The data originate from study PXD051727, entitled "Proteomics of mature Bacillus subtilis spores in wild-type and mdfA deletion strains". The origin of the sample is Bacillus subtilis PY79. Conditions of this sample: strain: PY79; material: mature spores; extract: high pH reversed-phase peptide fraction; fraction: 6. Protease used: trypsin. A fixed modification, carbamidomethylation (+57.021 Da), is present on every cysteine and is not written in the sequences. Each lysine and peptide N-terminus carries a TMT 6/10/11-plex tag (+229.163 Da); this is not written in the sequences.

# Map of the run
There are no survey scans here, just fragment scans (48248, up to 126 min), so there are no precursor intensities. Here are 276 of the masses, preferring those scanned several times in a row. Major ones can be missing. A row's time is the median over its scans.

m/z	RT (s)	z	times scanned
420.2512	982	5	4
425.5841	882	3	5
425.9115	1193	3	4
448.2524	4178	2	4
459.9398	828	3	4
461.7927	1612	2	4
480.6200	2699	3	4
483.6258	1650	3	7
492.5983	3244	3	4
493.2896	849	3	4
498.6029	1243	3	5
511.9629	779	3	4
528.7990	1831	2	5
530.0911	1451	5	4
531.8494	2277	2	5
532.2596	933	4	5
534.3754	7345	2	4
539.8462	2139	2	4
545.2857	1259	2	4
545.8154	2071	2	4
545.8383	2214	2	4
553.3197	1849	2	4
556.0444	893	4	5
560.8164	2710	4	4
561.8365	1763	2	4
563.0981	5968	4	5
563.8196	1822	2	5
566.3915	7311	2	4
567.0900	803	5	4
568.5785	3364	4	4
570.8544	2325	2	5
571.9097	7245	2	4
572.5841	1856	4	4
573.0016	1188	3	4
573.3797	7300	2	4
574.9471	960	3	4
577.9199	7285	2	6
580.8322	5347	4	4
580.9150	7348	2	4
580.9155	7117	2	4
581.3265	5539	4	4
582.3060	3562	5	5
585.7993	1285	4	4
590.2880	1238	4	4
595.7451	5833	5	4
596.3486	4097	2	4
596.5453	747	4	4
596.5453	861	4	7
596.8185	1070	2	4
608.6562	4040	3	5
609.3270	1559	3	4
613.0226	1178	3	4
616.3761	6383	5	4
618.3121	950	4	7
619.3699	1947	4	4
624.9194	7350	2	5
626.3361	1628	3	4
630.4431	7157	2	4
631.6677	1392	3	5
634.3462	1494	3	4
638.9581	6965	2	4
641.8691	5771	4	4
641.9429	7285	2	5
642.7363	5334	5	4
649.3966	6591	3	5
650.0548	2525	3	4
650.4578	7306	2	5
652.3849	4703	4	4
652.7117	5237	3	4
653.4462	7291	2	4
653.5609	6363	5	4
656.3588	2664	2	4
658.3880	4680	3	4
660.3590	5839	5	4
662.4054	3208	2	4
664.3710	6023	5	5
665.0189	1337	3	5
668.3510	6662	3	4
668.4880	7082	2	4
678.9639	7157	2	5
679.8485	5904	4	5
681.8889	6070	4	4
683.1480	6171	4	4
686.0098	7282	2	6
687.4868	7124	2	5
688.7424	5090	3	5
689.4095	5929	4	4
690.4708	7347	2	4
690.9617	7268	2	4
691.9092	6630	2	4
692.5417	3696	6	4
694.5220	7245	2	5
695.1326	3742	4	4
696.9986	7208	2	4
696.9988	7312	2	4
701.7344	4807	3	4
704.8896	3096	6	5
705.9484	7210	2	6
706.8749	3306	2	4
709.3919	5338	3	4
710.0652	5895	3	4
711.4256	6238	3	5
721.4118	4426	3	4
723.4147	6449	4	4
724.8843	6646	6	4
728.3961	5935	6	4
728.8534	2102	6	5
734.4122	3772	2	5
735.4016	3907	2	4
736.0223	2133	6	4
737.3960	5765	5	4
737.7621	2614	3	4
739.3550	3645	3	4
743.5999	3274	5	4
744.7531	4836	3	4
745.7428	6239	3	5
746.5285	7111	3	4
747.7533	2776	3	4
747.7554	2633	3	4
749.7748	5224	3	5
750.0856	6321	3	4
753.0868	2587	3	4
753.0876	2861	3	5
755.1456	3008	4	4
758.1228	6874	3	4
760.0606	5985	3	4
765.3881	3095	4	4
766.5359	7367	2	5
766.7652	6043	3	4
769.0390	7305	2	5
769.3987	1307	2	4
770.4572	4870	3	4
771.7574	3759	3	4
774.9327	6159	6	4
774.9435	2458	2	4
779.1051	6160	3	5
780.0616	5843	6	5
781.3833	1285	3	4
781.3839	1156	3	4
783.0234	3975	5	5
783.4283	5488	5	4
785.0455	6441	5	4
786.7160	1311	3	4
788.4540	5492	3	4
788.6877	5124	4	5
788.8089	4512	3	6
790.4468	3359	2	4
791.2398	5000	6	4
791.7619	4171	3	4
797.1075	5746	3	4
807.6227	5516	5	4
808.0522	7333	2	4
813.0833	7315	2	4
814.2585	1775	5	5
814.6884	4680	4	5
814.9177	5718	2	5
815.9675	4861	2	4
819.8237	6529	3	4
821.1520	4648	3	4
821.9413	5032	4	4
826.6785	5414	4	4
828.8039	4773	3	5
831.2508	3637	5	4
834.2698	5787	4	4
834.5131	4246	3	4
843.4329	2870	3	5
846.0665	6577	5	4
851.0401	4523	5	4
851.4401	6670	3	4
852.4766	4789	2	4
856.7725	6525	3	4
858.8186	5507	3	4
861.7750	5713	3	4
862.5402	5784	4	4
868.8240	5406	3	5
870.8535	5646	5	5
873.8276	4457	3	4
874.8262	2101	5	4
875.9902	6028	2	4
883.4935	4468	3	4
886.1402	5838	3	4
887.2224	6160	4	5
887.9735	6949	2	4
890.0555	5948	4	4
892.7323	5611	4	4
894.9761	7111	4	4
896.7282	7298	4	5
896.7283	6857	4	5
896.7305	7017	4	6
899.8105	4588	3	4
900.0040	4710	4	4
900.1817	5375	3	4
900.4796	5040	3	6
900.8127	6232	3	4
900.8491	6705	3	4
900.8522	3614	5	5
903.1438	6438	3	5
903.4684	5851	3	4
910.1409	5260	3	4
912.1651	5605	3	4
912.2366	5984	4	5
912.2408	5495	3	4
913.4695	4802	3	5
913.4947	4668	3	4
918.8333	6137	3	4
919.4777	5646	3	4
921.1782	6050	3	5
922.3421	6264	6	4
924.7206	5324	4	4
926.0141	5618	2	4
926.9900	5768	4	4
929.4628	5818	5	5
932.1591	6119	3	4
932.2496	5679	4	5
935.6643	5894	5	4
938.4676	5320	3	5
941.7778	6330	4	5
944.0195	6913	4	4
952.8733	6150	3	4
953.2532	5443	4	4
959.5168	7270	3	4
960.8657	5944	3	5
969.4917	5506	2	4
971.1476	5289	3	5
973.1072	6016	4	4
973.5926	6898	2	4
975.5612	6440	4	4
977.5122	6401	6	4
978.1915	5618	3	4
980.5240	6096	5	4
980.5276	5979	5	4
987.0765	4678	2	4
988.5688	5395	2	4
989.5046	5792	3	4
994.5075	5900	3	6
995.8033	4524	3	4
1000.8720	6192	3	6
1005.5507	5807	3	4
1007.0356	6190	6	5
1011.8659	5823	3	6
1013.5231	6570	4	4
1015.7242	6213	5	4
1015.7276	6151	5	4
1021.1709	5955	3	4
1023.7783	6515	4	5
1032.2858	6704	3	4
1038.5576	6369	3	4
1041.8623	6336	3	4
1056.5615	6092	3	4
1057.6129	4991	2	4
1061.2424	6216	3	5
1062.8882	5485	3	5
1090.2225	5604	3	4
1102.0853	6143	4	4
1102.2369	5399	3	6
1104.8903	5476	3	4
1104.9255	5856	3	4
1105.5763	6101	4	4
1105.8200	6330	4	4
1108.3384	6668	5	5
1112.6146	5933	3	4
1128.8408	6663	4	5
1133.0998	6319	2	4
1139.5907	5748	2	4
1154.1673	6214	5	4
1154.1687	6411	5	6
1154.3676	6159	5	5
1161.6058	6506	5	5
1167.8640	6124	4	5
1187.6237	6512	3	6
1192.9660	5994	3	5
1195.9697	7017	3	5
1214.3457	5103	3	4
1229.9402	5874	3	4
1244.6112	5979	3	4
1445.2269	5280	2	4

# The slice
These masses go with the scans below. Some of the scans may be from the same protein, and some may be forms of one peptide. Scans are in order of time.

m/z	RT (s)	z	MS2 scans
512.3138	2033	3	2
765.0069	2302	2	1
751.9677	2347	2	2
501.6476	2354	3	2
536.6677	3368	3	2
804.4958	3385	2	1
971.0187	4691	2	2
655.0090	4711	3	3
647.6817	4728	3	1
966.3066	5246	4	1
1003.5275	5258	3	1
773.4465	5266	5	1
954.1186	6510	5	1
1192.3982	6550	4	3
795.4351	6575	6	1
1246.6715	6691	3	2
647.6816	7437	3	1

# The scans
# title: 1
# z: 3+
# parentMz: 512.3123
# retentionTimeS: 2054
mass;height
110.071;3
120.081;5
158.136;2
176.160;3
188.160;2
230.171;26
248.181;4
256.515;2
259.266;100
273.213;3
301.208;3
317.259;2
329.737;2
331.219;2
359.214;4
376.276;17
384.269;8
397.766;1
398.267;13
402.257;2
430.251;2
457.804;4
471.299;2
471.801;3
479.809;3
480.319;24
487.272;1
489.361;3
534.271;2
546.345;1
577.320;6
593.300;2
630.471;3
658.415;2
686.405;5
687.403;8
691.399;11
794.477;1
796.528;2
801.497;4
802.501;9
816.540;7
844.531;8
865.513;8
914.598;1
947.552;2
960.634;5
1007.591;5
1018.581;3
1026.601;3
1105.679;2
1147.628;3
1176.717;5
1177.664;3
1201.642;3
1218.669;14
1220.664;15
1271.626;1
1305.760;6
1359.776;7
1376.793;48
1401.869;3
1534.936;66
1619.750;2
Peak labels:
230.17	cleaved tag
331.22	a1
359.21	b1
376.28	y1
402.26	a2
430.25	b2
471.30	b5^2+
487.27	b3
577.32	y2-NH3
691.40	y3
816.54	a4
844.53	b4
1105.68	y5
1176.72	y6
Leading candidate: EAGKPW(diox)K 40%; else something else 60%
From: 1-pyrroline-5-carboxylate dehydrogenase (rocA, P39634), if the peptide is right

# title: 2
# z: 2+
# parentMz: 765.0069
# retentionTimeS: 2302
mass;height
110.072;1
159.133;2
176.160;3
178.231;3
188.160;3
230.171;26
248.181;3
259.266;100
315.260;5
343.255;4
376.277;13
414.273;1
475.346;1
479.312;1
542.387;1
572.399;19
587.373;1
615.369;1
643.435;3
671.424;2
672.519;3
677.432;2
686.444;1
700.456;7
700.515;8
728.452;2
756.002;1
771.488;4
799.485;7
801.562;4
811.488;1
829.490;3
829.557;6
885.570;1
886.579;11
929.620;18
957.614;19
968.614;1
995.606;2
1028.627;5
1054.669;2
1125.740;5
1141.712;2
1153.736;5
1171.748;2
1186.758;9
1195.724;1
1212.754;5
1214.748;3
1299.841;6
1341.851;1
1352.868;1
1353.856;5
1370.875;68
Peak labels:
230.17	cleaved tag
315.26	a1
343.26	b1
376.28	y1
475.35	y2
479.31	b5^2+
572.40	y3
615.37	internal-KEGA
643.44	y4
672.52	a2
700.46	y5
700.52	b2
756.00	p-H2O^2+
801.56	a3
811.49	y6-H2O
829.56	b3
886.58	b4
929.62	a5
957.61	b5
1054.67	b6
1125.74	a7
1153.74	b7
1186.76	y7
Leading candidate: LKEGAPVK 99%
From: 1-pyrroline-5-carboxylate dehydrogenase (rocA, P39634)

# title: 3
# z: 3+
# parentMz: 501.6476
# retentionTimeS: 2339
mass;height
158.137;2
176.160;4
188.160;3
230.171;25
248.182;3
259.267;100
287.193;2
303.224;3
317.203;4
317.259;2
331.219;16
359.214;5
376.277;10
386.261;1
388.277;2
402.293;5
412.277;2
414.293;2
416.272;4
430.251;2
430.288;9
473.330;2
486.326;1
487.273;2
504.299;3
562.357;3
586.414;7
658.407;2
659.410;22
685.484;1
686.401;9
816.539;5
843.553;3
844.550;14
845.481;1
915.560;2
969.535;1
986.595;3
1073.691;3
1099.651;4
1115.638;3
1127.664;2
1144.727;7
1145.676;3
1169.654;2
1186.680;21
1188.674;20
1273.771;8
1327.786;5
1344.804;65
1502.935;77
Peak labels:
230.17	cleaved tag
331.22	a1
359.21	b1
376.28	y1
430.25	b2
487.27	b3
562.36	y2
659.41	y3
1073.69	y5
1127.66	b6
1144.73	y6
1502.94	p
Leading candidate: EAGKPWK 90%
From: 1-pyrroline-5-carboxylate dehydrogenase (rocA, P39634)

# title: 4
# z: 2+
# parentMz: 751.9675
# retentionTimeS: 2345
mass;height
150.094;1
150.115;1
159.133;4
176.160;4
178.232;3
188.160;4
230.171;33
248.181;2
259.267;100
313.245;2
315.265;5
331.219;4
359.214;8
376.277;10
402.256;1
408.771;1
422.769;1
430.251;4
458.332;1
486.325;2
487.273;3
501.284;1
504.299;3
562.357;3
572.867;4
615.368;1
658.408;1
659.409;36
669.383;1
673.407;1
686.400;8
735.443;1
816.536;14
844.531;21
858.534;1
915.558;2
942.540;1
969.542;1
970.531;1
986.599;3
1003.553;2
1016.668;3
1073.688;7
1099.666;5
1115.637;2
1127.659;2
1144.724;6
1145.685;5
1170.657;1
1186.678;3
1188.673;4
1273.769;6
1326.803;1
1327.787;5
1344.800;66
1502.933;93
The same neutral mass as scan 3, in a different charge state and at about the same time. The peaks in common include that scan's b2, b3, b6, y1, y2, y3, y5 and y6.
Peak labels:
230.17	cleaved tag
331.22	a1
359.21	b1
376.28	y1
402.26	a2
422.77	b4^2+
430.25	b2
486.33	internal-AGK
487.27	b3
562.36	y2
572.87	y6^2+
659.41	y3
816.54	a4
844.53	b4
1016.67	y4
1073.69	y5
1099.67	a6
1127.66	b6
1144.72	y6
1502.93	p
Leading candidate: EAGKPWK 99%
From: 1-pyrroline-5-carboxylate dehydrogenase (rocA, P39634)

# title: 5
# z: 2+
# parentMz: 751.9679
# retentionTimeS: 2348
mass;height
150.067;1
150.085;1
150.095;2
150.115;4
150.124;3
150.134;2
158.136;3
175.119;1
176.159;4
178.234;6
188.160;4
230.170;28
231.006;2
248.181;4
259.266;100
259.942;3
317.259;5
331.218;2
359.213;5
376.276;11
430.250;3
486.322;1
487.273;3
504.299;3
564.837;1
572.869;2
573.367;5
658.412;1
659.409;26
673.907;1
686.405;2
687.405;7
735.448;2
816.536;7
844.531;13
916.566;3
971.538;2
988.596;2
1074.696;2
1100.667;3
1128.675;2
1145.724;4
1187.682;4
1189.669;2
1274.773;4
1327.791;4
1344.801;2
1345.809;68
Same neutral mass as scan 3, at another charge and at about the same time. Recurring here: that scan's b1, b2, b3, y1 and y3.
Peak labels:
230.17	cleaved tag
331.22	a1
359.21	b1
376.28	y1
430.25	b2
487.27	b3
572.87	y6^2+
659.41	y3
816.54	a4
844.53	b4
Leading candidate: EAGKPWK 90%
From: 1-pyrroline-5-carboxylate dehydrogenase (rocA, P39634)

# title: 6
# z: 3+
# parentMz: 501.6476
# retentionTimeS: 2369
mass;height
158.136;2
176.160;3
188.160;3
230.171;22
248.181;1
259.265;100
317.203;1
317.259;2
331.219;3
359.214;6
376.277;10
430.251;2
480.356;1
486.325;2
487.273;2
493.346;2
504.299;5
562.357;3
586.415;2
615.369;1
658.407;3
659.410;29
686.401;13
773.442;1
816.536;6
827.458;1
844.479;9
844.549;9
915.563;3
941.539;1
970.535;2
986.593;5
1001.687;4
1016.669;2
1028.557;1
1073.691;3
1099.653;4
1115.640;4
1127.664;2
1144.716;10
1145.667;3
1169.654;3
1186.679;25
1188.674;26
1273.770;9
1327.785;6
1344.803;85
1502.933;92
Same precursor as scan 3. The peaks in common include scan 3's b1, b2, b3, b6, y1, y2, y3 and y5.
Peak labels:
230.17	cleaved tag
331.22	a1
359.21	b1
376.28	y1
430.25	b2
487.27	b3
562.36	y2
659.41	y3
1016.67	y4
1073.69	y5
1127.66	b6
1502.93	p
Leading candidate: EAGKPWK 90%
From: 1-pyrroline-5-carboxylate dehydrogenase (rocA, P39634)

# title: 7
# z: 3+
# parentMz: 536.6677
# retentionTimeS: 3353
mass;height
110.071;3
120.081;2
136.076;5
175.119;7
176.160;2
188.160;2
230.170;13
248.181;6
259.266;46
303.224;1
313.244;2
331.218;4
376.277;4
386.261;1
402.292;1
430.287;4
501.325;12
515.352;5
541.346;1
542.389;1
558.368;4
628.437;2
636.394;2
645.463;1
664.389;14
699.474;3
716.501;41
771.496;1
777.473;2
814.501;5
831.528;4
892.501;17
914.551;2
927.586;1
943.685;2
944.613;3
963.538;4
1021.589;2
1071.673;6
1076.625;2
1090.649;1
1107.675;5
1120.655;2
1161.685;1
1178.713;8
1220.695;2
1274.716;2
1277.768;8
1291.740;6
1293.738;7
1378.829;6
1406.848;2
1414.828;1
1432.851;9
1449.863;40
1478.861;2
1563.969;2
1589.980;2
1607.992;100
Peak labels:
136.08	Y immonium
175.12	y1
230.17	cleaved tag
303.22	a1
331.22	b1
402.29	a2
430.29	b2
501.33	b3
515.35	y2-NH3
542.39	internal-AIK
628.44	y3-NH3
636.39	a4
645.46	y3
664.39	b4
699.47	y4-NH3
716.50	y4
777.47	b5
814.50	y5-NH3
831.53	y5
892.50	b6
927.59	y6-NH3
944.61	y6
963.54	b7
1076.63	b8
1090.65	y7-NH3
1107.68	y7
1161.69	y8-NH3
1178.71	y8
1607.99	p
Leading candidate: TVAYIDAIKR 99%
From: NADPH-dependent reductase BacG (bacG, P39644)

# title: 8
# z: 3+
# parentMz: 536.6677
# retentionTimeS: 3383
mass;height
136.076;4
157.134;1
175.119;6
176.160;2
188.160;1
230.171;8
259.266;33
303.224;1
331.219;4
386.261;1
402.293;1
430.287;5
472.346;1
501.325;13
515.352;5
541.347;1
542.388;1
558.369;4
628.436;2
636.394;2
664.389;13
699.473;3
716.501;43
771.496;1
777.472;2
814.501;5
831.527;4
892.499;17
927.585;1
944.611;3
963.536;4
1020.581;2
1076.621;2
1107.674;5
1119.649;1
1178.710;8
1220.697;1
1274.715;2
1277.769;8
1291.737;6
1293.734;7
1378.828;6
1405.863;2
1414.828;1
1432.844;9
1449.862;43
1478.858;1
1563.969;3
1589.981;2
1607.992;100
Same precursor as scan 7. Recurring here: that scan's b7, b8, y1, y4, y5, y6, y7 and y8.
Peak labels:
136.08	Y immonium
175.12	y1
230.17	cleaved tag
303.22	a1
331.22	b1
402.29	a2
430.29	b2
501.33	b3
515.35	y2-NH3
542.39	internal-AIK
628.44	y3-NH3
636.39	a4
664.39	b4
699.47	y4-NH3
716.50	y4
777.47	b5
814.50	y5-NH3
831.53	y5
892.50	b6
927.59	y6-NH3
944.61	y6
963.54	b7
1076.62	b8
1107.67	y7
1178.71	y8
1607.99	p
Leading candidate: TVAYIDAIKR 99%
From: NADPH-dependent reductase BacG (bacG, P39644)

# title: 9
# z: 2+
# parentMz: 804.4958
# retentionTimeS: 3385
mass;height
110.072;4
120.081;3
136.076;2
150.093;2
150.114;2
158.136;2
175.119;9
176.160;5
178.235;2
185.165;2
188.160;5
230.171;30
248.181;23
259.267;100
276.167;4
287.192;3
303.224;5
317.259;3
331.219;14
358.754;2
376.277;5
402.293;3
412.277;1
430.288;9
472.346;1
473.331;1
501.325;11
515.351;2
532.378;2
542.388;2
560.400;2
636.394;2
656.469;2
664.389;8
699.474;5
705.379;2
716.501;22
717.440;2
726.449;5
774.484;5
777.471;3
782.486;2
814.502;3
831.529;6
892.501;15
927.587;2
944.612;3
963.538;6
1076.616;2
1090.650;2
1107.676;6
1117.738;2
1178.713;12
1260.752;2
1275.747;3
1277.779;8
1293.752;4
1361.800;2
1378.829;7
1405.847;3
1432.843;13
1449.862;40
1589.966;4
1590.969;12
Same neutral mass as scan 7, at another charge. Recurring here: scan 7's b7, b8, y1, y4, y5, y6, y7 and y8.
Peak labels:
136.08	Y immonium
175.12	y1
230.17	cleaved tag
303.22	a1
331.22	b1
402.29	a2
412.28	b2-H2O
430.29	b2
473.33	a3
501.33	b3
515.35	y2-NH3
532.38	y2
542.39	internal-AIK
636.39	a4
664.39	b4
699.47	y4-NH3
716.50	y4
717.44	b9^2+
777.47	b5
814.50	y5-NH3
831.53	y5
892.50	b6
927.59	y6-NH3
944.61	y6
963.54	b7
1076.62	b8
1090.65	y7-NH3
1107.68	y7
1178.71	y8
1260.75	y9-NH3
1277.78	y9
Leading candidate: TVAYIDAIKR 99%
From: NADPH-dependent reductase BacG (bacG, P39644)

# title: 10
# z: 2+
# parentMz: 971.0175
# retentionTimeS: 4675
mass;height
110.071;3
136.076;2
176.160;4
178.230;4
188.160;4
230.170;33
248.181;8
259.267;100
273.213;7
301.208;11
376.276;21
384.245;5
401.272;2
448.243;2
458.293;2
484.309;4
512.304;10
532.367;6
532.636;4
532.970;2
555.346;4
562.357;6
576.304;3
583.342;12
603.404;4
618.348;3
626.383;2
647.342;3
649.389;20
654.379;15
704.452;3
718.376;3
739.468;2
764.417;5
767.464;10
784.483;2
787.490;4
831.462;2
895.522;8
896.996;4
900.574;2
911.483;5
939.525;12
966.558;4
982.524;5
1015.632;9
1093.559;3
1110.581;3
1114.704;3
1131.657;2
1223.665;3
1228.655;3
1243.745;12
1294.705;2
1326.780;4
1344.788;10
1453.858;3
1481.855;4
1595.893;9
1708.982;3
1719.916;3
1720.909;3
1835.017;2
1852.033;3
Peak labels:
230.17	cleaved tag
273.21	a1
301.21	b1
376.28	y1
384.25	b2-CH4SO
448.24	b2
512.30	b3-CH4SO
562.36	y2
576.30	b3
583.34	b4-CH4SO
647.34	b4
649.39	y3
654.38	b5-CH4SO
718.38	b5
764.42	y4
767.46	b6-CH4SO
831.46	b6
895.52	b7-CH4SO
911.48	y5
966.56	b8-CH4SO
982.52	y6
1093.56	y7-NH3
1110.58	y7
1223.67	y8
1228.66	b10-CH4SO
1294.71	y9
Leading candidate: AM(ox)QAALQAFDSWK 99%
From: 1-pyrroline-5-carboxylate dehydrogenase (rocA, P39634)

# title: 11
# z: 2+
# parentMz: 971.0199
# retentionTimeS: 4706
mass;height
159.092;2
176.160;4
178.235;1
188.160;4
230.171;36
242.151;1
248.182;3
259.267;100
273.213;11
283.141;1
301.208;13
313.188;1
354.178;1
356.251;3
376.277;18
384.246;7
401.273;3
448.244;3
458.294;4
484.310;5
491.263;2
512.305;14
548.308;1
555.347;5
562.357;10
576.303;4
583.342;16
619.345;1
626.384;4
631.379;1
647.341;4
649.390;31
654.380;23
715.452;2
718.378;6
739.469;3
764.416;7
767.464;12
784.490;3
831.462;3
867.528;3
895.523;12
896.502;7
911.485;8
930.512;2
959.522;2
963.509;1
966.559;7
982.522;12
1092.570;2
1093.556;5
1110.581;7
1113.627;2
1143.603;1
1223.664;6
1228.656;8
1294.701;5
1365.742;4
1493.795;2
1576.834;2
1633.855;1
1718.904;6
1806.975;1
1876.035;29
The same precursor as scan 10. Recurring here: that scan's y2, y3, y4, y5, y6, y7, y8 and y9.
Peak labels:
159.09	W immonium
230.17	cleaved tag
273.21	a1
301.21	b1
313.19	internal-ALQ
376.28	y1
384.25	b2-CH4SO
448.24	b2
512.31	b3-CH4SO
548.31	a3
562.36	y2
576.30	b3
583.34	b4-CH4SO
619.35	a4
631.38	y3-H2O
647.34	b4
649.39	y3
654.38	b5-CH4SO
718.38	b5
764.42	y4
767.46	b6-CH4SO
831.46	b6
895.52	b7-CH4SO
911.49	y5
959.52	b7
966.56	b8-CH4SO
982.52	y6
1092.57	y7-H2O
1093.56	y7-NH3
1110.58	y7
1113.63	b9-CH4SO
1223.66	y8
1228.66	b10-CH4SO
1294.70	y9
1365.74	y10
1493.80	y11
1576.83	y12-CH4SO
Leading candidate: AM(ox)QAALQAFDSWK 99%
From: 1-pyrroline-5-carboxylate dehydrogenase (rocA, P39634)

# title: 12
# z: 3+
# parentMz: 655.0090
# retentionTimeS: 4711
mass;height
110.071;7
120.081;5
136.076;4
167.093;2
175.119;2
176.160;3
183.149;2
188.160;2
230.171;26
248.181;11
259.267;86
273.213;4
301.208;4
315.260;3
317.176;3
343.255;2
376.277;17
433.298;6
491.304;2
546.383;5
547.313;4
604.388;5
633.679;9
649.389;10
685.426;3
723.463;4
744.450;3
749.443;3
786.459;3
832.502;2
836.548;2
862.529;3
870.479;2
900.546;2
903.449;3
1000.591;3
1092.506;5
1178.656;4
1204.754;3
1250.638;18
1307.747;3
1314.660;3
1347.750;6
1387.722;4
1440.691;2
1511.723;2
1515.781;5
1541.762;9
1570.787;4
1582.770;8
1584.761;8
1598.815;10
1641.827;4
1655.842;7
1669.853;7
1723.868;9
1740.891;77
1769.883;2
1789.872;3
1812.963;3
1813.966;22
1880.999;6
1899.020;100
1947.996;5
Peak labels: none
Leading candidate: no reliable match

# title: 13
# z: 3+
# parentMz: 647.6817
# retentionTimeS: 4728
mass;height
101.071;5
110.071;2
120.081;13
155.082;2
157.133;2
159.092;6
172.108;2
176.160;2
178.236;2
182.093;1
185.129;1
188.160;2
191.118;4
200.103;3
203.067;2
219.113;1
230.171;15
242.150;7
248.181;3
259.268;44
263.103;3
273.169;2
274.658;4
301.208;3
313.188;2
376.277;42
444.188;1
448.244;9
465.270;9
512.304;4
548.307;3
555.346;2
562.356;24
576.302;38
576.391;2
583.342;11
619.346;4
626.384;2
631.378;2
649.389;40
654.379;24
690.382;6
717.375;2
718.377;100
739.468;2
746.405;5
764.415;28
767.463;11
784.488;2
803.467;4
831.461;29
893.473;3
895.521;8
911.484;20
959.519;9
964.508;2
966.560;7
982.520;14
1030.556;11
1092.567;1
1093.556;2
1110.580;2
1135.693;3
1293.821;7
The same neutral mass as scan 11, at another charge and at about the same time. Recurring here: scan 11's b7, y1, y2, y3, y4, y5, y6 and y7.
Peak labels:
101.07	Q immonium
120.08	F immonium
157.13	internal-AL-CO
159.09	W immonium
172.11	internal-QA-CO
185.13	internal-AL
191.12	internal-AF-CO
200.10	internal-QA
203.07	internal-DS
219.11	internal-AF
230.17	cleaved tag
242.15	internal-LQ
263.10	internal-FD
273.17	y2-NH3^2+
301.21	b1
313.19	internal-ALQ
376.28	y1
448.24	b2
512.30	b3-CH4SO
548.31	a3
562.36	y2
576.30	b3
583.34	b4-CH4SO
631.38	y3-H2O
649.39	y3
654.38	b5-CH4SO
690.38	a5
718.38	b5
746.41	y4-H2O
764.42	y4
767.46	b6-CH4SO
803.47	a6
831.46	b6
893.47	y5-H2O
895.52	b7-CH4SO
911.48	y5
959.52	b7
964.51	y6-H2O
966.56	b8-CH4SO
982.52	y6
1030.56	b8
1092.57	y7-H2O
1093.56	y7-NH3
1110.58	y7
Leading candidate: AM(ox)QAALQAFDSWK 99%
From: 1-pyrroline-5-carboxylate dehydrogenase (rocA, P39634)

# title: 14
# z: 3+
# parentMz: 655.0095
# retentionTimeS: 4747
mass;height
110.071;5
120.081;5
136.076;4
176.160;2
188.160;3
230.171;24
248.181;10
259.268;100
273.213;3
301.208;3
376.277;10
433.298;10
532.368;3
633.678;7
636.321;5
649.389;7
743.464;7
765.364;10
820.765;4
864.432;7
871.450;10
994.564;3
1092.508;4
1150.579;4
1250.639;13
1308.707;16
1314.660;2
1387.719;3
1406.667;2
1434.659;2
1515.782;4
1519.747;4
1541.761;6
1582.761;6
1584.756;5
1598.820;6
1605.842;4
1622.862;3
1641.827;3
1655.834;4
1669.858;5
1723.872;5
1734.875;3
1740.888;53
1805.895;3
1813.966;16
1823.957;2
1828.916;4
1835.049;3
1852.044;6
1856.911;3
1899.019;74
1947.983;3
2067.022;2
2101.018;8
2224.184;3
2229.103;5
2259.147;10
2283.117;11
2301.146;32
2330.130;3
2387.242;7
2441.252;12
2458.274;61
Peak labels: none
Leading candidate: no peptide assigned

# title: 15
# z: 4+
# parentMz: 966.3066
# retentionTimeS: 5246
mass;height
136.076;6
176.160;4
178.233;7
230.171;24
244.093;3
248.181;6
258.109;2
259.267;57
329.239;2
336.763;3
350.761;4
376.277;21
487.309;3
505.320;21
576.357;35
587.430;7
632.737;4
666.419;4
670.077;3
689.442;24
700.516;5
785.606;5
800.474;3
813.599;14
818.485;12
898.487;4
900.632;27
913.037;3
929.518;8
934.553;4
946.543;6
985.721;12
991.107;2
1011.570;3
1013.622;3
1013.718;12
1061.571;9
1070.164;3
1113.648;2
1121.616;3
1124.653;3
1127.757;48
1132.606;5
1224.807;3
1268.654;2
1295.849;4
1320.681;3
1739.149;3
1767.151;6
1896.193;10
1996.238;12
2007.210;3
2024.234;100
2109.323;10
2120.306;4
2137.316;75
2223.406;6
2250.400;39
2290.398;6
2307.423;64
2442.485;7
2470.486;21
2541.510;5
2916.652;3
Peak labels:
136.08	Y immonium
230.17	cleaved tag
350.76	b2^2+
376.28	y1
487.31	y2-H2O
505.32	y2
576.36	y3
587.43	b1
632.74	b11^3+
689.44	y4
700.52	b2
785.61	a3
800.47	y5-H2O
813.60	b3
818.49	y5
898.49	internal-PANKEE
900.63	b4
929.52	y6-NH3
934.55	b20^3+
946.54	y6
985.72	a5
1013.72	b5
1061.57	y7
1127.76	b6
1132.61	y8
1224.81	b7
1295.85	b8
1320.68	y10
1739.15	a10
1767.15	b10
1896.19	b11
2007.21	b12-H2O
2120.31	b13-H2O
2290.40	b15-H2O
2916.65	b21
Leading candidate: KIISINPANKEEIIGYASTADQELAEK 99%
From: 1-pyrroline-5-carboxylate dehydrogenase (rocA, P39634)

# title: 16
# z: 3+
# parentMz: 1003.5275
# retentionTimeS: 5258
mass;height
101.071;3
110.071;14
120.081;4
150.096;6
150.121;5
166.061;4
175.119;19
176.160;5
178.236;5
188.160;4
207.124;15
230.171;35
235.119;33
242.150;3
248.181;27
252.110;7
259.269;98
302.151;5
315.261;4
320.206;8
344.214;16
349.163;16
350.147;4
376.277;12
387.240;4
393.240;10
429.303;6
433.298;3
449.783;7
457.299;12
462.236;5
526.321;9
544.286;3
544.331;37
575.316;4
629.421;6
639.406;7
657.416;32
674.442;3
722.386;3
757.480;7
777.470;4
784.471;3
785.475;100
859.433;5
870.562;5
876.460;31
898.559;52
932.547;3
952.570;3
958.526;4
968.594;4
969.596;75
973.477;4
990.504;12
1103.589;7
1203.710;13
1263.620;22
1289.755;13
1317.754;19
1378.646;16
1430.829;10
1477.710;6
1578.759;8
Peak labels:
101.07	Q immonium
110.07	H immonium
120.08	F immonium
175.12	y1
207.12	internal-PH-CO
230.17	cleaved tag
235.12	internal-PH
242.15	internal-IQ
252.11	internal-HN
302.15	internal-PGF
344.21	b1
349.16	internal-PHN
429.30	a2
457.30	b2
462.24	y4
526.32	b3-H2O
544.33	b3
575.32	y5
629.42	a4
639.41	b4-H2O
657.42	b4
722.39	y6
757.48	a5
785.48	b5
859.43	y8-NH3
870.56	a6
876.46	y8
898.56	b6
952.57	b7-NH3
969.60	b7
973.48	y9-NH3
990.50	y9
1103.59	y10
1203.71	b9
1263.62	y11
1289.76	a10
1317.75	b10
1378.65	y12
1430.83	b11
1477.71	y13
1578.76	y14
Leading candidate: NISIQLAPHNITVN(deam)CLNPGFIATDR 99%
From: NADPH-dependent reductase BacG (bacG, P39644)

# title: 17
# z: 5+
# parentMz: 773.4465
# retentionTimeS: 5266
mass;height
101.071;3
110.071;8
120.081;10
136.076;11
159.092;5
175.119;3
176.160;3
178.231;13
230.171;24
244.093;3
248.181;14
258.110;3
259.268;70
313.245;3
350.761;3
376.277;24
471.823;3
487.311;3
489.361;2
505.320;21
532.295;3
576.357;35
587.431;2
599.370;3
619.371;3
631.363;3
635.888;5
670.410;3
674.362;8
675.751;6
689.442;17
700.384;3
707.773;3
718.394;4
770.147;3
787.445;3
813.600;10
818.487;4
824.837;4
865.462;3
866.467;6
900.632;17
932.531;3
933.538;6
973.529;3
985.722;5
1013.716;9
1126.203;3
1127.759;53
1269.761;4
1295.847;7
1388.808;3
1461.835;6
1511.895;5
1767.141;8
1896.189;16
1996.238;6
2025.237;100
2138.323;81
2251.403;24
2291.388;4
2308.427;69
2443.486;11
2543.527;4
Peak labels:
101.07	Q immonium
136.08	Y immonium
230.17	cleaved tag
244.09	internal-DQ
258.11	internal-QE
350.76	b2^2+
376.28	y1
487.31	y2-H2O
505.32	y2
576.36	y3
587.43	b1
675.75	b12^3+
689.44	y4
770.15	b15^3+
813.60	b3
818.49	y5
900.63	b4
985.72	a5
1013.72	b5
1126.20	b14^2+
1127.76	b6
1295.85	b8
1767.14	b10
1896.19	b11
2025.24	b12
2138.32	b13
2251.40	b14
2291.39	b15-NH3
2308.43	b15
Leading candidate: KIISINPANKEEIIGYASTADQELAEK selected as M+1 98%
From: 1-pyrroline-5-carboxylate dehydrogenase (rocA, P39634)

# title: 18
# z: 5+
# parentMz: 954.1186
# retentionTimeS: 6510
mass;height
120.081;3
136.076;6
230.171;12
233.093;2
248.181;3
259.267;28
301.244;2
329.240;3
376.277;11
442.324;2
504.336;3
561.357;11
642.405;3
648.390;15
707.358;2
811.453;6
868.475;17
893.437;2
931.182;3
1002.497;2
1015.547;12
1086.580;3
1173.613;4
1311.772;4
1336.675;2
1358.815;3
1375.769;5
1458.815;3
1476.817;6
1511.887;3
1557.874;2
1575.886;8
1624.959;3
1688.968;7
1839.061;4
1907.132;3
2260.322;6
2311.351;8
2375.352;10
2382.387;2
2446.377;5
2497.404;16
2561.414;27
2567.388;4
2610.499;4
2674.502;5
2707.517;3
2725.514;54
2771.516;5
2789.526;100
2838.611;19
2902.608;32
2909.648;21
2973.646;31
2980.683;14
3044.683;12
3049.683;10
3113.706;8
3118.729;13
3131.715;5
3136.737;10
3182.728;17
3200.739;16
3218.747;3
Peak labels:
120.08	F immonium
136.08	Y immonium
230.17	cleaved tag
301.24	a1
329.24	b1
376.28	y1
442.32	b2
504.34	y2
561.36	y3
642.41	b4
648.39	y4
811.45	y5
868.48	y6
1015.55	y7
1086.58	y8
1173.61	y9
1311.77	b9-CH4SO
1336.68	y10
1375.77	b9
1458.82	b10-H2O
1476.82	b10
1511.89	b11-CH4SO
1557.87	b11-H2O
1575.89	b11
1688.97	b12
1839.06	b14-CH4SO
2260.32	b15
2311.35	b16-CH4SO
2375.35	b16
2382.39	b17-CH4SO
2446.38	b17
2497.40	b18-CH4SO
2561.41	b18
2610.50	b19-CH4SO
2674.50	b19
2725.51	b20-CH4SO
2771.52	b20-H2O
2789.53	b20
2838.61	b21-CH4SO
2902.61	b21
2909.65	b22-CH4SO
2973.65	b22
2980.68	b23-CH4SO
3044.68	b23
3113.71	b24-H2O
3131.72	b24
3200.74	b25-H2O
3218.75	b25
Leading candidate: VIAEM(ox)GGKDTVLVDKDADLDLAASSIVYSAFGYSGQK 99%
From: 1-pyrroline-5-carboxylate dehydrogenase (rocA, P39634)

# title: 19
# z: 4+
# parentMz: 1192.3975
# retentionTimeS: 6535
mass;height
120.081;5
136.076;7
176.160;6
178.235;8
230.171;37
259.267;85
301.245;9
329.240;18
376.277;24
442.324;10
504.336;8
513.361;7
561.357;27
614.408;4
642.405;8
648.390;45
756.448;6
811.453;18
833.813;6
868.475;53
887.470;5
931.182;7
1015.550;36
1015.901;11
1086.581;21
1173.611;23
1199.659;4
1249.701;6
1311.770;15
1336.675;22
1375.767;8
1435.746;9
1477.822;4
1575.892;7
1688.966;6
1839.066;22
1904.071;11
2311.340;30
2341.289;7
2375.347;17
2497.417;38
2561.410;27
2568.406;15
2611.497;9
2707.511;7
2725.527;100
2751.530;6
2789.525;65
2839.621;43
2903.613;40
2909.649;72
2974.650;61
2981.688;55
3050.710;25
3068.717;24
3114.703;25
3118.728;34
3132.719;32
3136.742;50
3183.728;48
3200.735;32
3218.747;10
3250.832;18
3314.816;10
The same neutral mass as scan 18, at another charge and at about the same time. Shared peaks include that scan's y3, y4, y5, y6, y7, y8, y9 and y10.
Peak labels:
120.08	F immonium
136.08	Y immonium
230.17	cleaved tag
301.25	a1
329.24	b1
376.28	y1
442.32	b2
504.34	y2
513.36	b3
561.36	y3
614.41	a4
642.41	b4
648.39	y4
811.45	y5
868.48	y6
1015.55	y7
1086.58	y8
1173.61	y9
1311.77	b9-CH4SO
1336.68	y10
1375.77	b9
1435.75	y11
1575.89	b11
1688.97	b12
1839.07	b14-CH4SO
2311.34	b16-CH4SO
2375.35	b16
2497.42	b18-CH4SO
2561.41	b18
2725.53	b20-CH4SO
2789.53	b20
2909.65	b22-CH4SO
3114.70	b24-NH3
3200.74	b25-H2O
3218.75	b25
3314.82	b26-NH3
Leading candidate: VIAEM(ox)GGKDTVLVDKDADLDLAASSIVYSAFGYSGQK 99%
From: 1-pyrroline-5-carboxylate dehydrogenase (rocA, P39634)

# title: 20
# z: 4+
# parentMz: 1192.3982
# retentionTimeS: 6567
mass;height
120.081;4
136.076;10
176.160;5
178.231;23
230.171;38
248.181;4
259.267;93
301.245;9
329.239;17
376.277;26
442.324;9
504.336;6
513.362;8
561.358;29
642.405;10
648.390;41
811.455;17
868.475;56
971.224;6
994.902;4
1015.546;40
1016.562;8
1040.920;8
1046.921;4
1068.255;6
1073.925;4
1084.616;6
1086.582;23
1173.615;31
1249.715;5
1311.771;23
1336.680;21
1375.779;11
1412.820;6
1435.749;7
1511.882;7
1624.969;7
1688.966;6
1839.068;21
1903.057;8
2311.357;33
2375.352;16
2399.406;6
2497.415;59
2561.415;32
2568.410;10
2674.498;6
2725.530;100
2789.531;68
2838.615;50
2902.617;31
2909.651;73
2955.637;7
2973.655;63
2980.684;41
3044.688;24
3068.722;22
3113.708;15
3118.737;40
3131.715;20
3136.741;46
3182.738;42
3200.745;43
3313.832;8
The same precursor as scan 19. The peaks in common include that scan's y4, y5, y6, y7, y8, y9, y10 and y11.
Peak labels:
120.08	F immonium
136.08	Y immonium
230.17	cleaved tag
301.25	a1
329.24	b1
376.28	y1
442.32	b2
504.34	y2
513.36	b3
561.36	y3
642.41	b4
648.39	y4
811.46	y5
868.48	y6
1015.55	y7
1086.58	y8
1173.62	y9
1311.77	b9-CH4SO
1336.68	y10
1375.78	b9
1412.82	b10-CH4SO
1435.75	y11
1511.88	b11-CH4SO
1624.97	b12-CH4SO
1688.97	b12
1839.07	b14-CH4SO
1903.06	b14
2311.36	b16-CH4SO
2375.35	b16
2497.42	b18-CH4SO
2561.42	b18
2674.50	b19
2725.53	b20-CH4SO
2789.53	b20
2838.62	b21-CH4SO
2902.62	b21
2909.65	b22-CH4SO
2955.64	b22-H2O
2973.66	b22
2980.68	b23-CH4SO
3044.69	b23
3113.71	b24-H2O
3131.72	b24
3200.75	b25-H2O
3313.83	b26-H2O
Leading candidate: VIAEM(ox)GGKDTVLVDKDADLDLAASSIVYSAFGYSGQK 99%
From: 1-pyrroline-5-carboxylate dehydrogenase (rocA, P39634)

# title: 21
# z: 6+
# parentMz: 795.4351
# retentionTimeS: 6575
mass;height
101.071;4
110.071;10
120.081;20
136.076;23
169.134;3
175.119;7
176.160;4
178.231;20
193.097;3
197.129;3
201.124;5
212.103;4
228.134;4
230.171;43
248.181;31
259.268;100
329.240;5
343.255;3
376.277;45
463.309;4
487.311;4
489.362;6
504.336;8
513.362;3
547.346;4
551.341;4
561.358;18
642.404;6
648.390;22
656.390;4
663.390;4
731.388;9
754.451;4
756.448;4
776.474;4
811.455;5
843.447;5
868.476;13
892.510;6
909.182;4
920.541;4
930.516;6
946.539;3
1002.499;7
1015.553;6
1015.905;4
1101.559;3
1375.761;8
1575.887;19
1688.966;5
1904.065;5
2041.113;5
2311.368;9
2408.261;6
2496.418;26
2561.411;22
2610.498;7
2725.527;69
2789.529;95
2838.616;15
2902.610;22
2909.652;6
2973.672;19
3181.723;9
Peak labels:
101.07	Q immonium
120.08	F immonium
136.08	Y immonium
201.12	internal-TV
230.17	cleaved tag
329.24	b1
376.28	y1
487.31	y2-NH3
504.34	y2
513.36	b3
561.36	y3
642.40	b4
648.39	y4
811.46	y5
868.48	y6
930.52	b20^3+
1015.55	y7
1375.76	b9
1575.89	b11
1688.97	b12
2311.37	b16-CH4SO
2561.41	b18
2610.50	b19-CH4SO
2725.53	b20-CH4SO
2789.53	b20
2838.62	b21-CH4SO
2902.61	b21
2909.65	b22-CH4SO
2973.67	b22
Leading candidate: VIAEM(ox)GGKDTVLVDKDADLDLAASSIVYSAFGYSGQK selected as M+1 90%
From: 1-pyrroline-5-carboxylate dehydrogenase (rocA, P39634)

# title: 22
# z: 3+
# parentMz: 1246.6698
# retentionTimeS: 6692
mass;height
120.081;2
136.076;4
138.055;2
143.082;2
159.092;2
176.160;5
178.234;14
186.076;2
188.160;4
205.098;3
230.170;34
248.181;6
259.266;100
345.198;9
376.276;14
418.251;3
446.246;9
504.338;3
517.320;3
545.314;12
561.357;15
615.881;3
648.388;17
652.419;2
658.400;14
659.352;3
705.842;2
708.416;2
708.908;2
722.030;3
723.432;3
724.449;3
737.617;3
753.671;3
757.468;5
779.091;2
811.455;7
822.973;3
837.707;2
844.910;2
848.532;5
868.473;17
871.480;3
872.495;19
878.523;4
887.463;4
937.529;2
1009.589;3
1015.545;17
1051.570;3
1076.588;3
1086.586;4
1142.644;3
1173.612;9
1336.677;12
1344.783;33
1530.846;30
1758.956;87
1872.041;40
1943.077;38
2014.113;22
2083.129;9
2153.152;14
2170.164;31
Peak labels:
120.08	F immonium
136.08	Y immonium
143.08	internal-AA
205.10	internal-FG
230.17	cleaved tag
345.20	b1
376.28	y1
418.25	a2
446.25	b2
504.34	y2
517.32	a3
545.31	b3
561.36	y3
648.39	y4
658.40	b4
708.42	b9^2+
757.47	b5
811.46	y5
868.47	y6
872.50	b6
1015.55	y7
1086.59	y8
1173.61	y9
1336.68	y10
1344.78	b8
1530.85	b10
1758.96	b12
1872.04	b13
1943.08	b14
2014.11	b15
2083.13	b16-H2O
2170.16	b17-H2O
Leading candidate: DTVLVDKDADLDLAASSIVYSAFGYSGQK selected as M+2 99%
From: 1-pyrroline-5-carboxylate dehydrogenase (rocA, P39634)

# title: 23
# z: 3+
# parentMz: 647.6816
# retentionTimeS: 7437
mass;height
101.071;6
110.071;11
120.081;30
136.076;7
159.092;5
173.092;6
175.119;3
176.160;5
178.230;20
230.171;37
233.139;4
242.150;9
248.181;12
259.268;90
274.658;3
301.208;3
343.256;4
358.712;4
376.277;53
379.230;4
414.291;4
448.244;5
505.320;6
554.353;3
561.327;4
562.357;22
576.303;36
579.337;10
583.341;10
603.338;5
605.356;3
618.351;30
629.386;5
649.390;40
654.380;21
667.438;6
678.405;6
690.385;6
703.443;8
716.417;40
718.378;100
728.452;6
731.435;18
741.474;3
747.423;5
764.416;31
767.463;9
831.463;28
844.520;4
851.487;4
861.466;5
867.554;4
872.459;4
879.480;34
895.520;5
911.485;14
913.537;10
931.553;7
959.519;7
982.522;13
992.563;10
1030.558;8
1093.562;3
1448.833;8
The same precursor as scan 13, but 45 min later. The peaks in common include scan 13's b7, b8, y1, y2, y3, y4, y5 and y6.
Peak labels:
101.07	Q immonium
120.08	F immonium
159.09	W immonium
230.17	cleaved tag
242.15	internal-LQ
301.21	b1
376.28	y1
448.24	b2
562.36	y2
576.30	b3
583.34	b4-CH4SO
649.39	y3
654.38	b5-CH4SO
690.39	a5
718.38	b5
764.42	y4
767.46	b6-CH4SO
831.46	b6
895.52	b7-CH4SO
911.49	y5
959.52	b7
982.52	y6
1030.56	b8
1093.56	y7-NH3
Leading candidate: AM(ox)QAALQAFDSWK 99%
From: 1-pyrroline-5-carboxylate dehydrogenase (rocA, P39634)

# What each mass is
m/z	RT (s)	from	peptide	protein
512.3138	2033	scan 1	EAGKPW(diox)K (only a guess)	rocA, if the peptide is right
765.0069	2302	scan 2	LKEGAPVK	rocA
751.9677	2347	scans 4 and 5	EAGKPWK	rocA
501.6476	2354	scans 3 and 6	EAGKPWK	rocA
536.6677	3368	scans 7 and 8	TVAYIDAIKR	bacG
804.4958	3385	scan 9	TVAYIDAIKR	bacG
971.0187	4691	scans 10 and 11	AM(ox)QAALQAFDSWK	rocA
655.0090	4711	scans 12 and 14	no label	-
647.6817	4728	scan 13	AM(ox)QAALQAFDSWK	rocA
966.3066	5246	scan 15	KIISINPANKEEIIGYASTADQELAEK	rocA
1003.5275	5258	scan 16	NISIQLAPHNITVN(deam)CLNPGFIATDR	bacG
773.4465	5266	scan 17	KIISINPANKEEIIGYASTADQELAEK selected as M+1	rocA
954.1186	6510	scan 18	VIAEM(ox)GGKDTVLVDKDADLDLAASSIVYSAFGYSGQK	rocA
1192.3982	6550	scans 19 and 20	VIAEM(ox)GGKDTVLVDKDADLDLAASSIVYSAFGYSGQK	rocA
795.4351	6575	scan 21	VIAEM(ox)GGKDTVLVDKDADLDLAASSIVYSAFGYSGQK selected as M+1	rocA
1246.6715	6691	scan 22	DTVLVDKDADLDLAASSIVYSAFGYSGQK selected as M+2	rocA
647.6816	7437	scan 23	AM(ox)QAALQAFDSWK	rocA

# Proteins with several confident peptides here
- Scans 2, 3, 4, 5, 6, 10, 11, 13, 15, 17, 18, 19, 20, 21, 22 and 23: 6 peptides of 1-pyrroline-5-carboxylate dehydrogenase (rocA, P39634). These scans cover residues 51-90, 122-128, 151-158 and 283-319 of its 515 residues. Scan 1 may belong here too.
- Scans 7, 8, 9 and 16: 2 peptides of NADPH-dependent reductase BacG (bacG, P39644). These scans cover residues 114-123 and 167-191 of its 259 residues.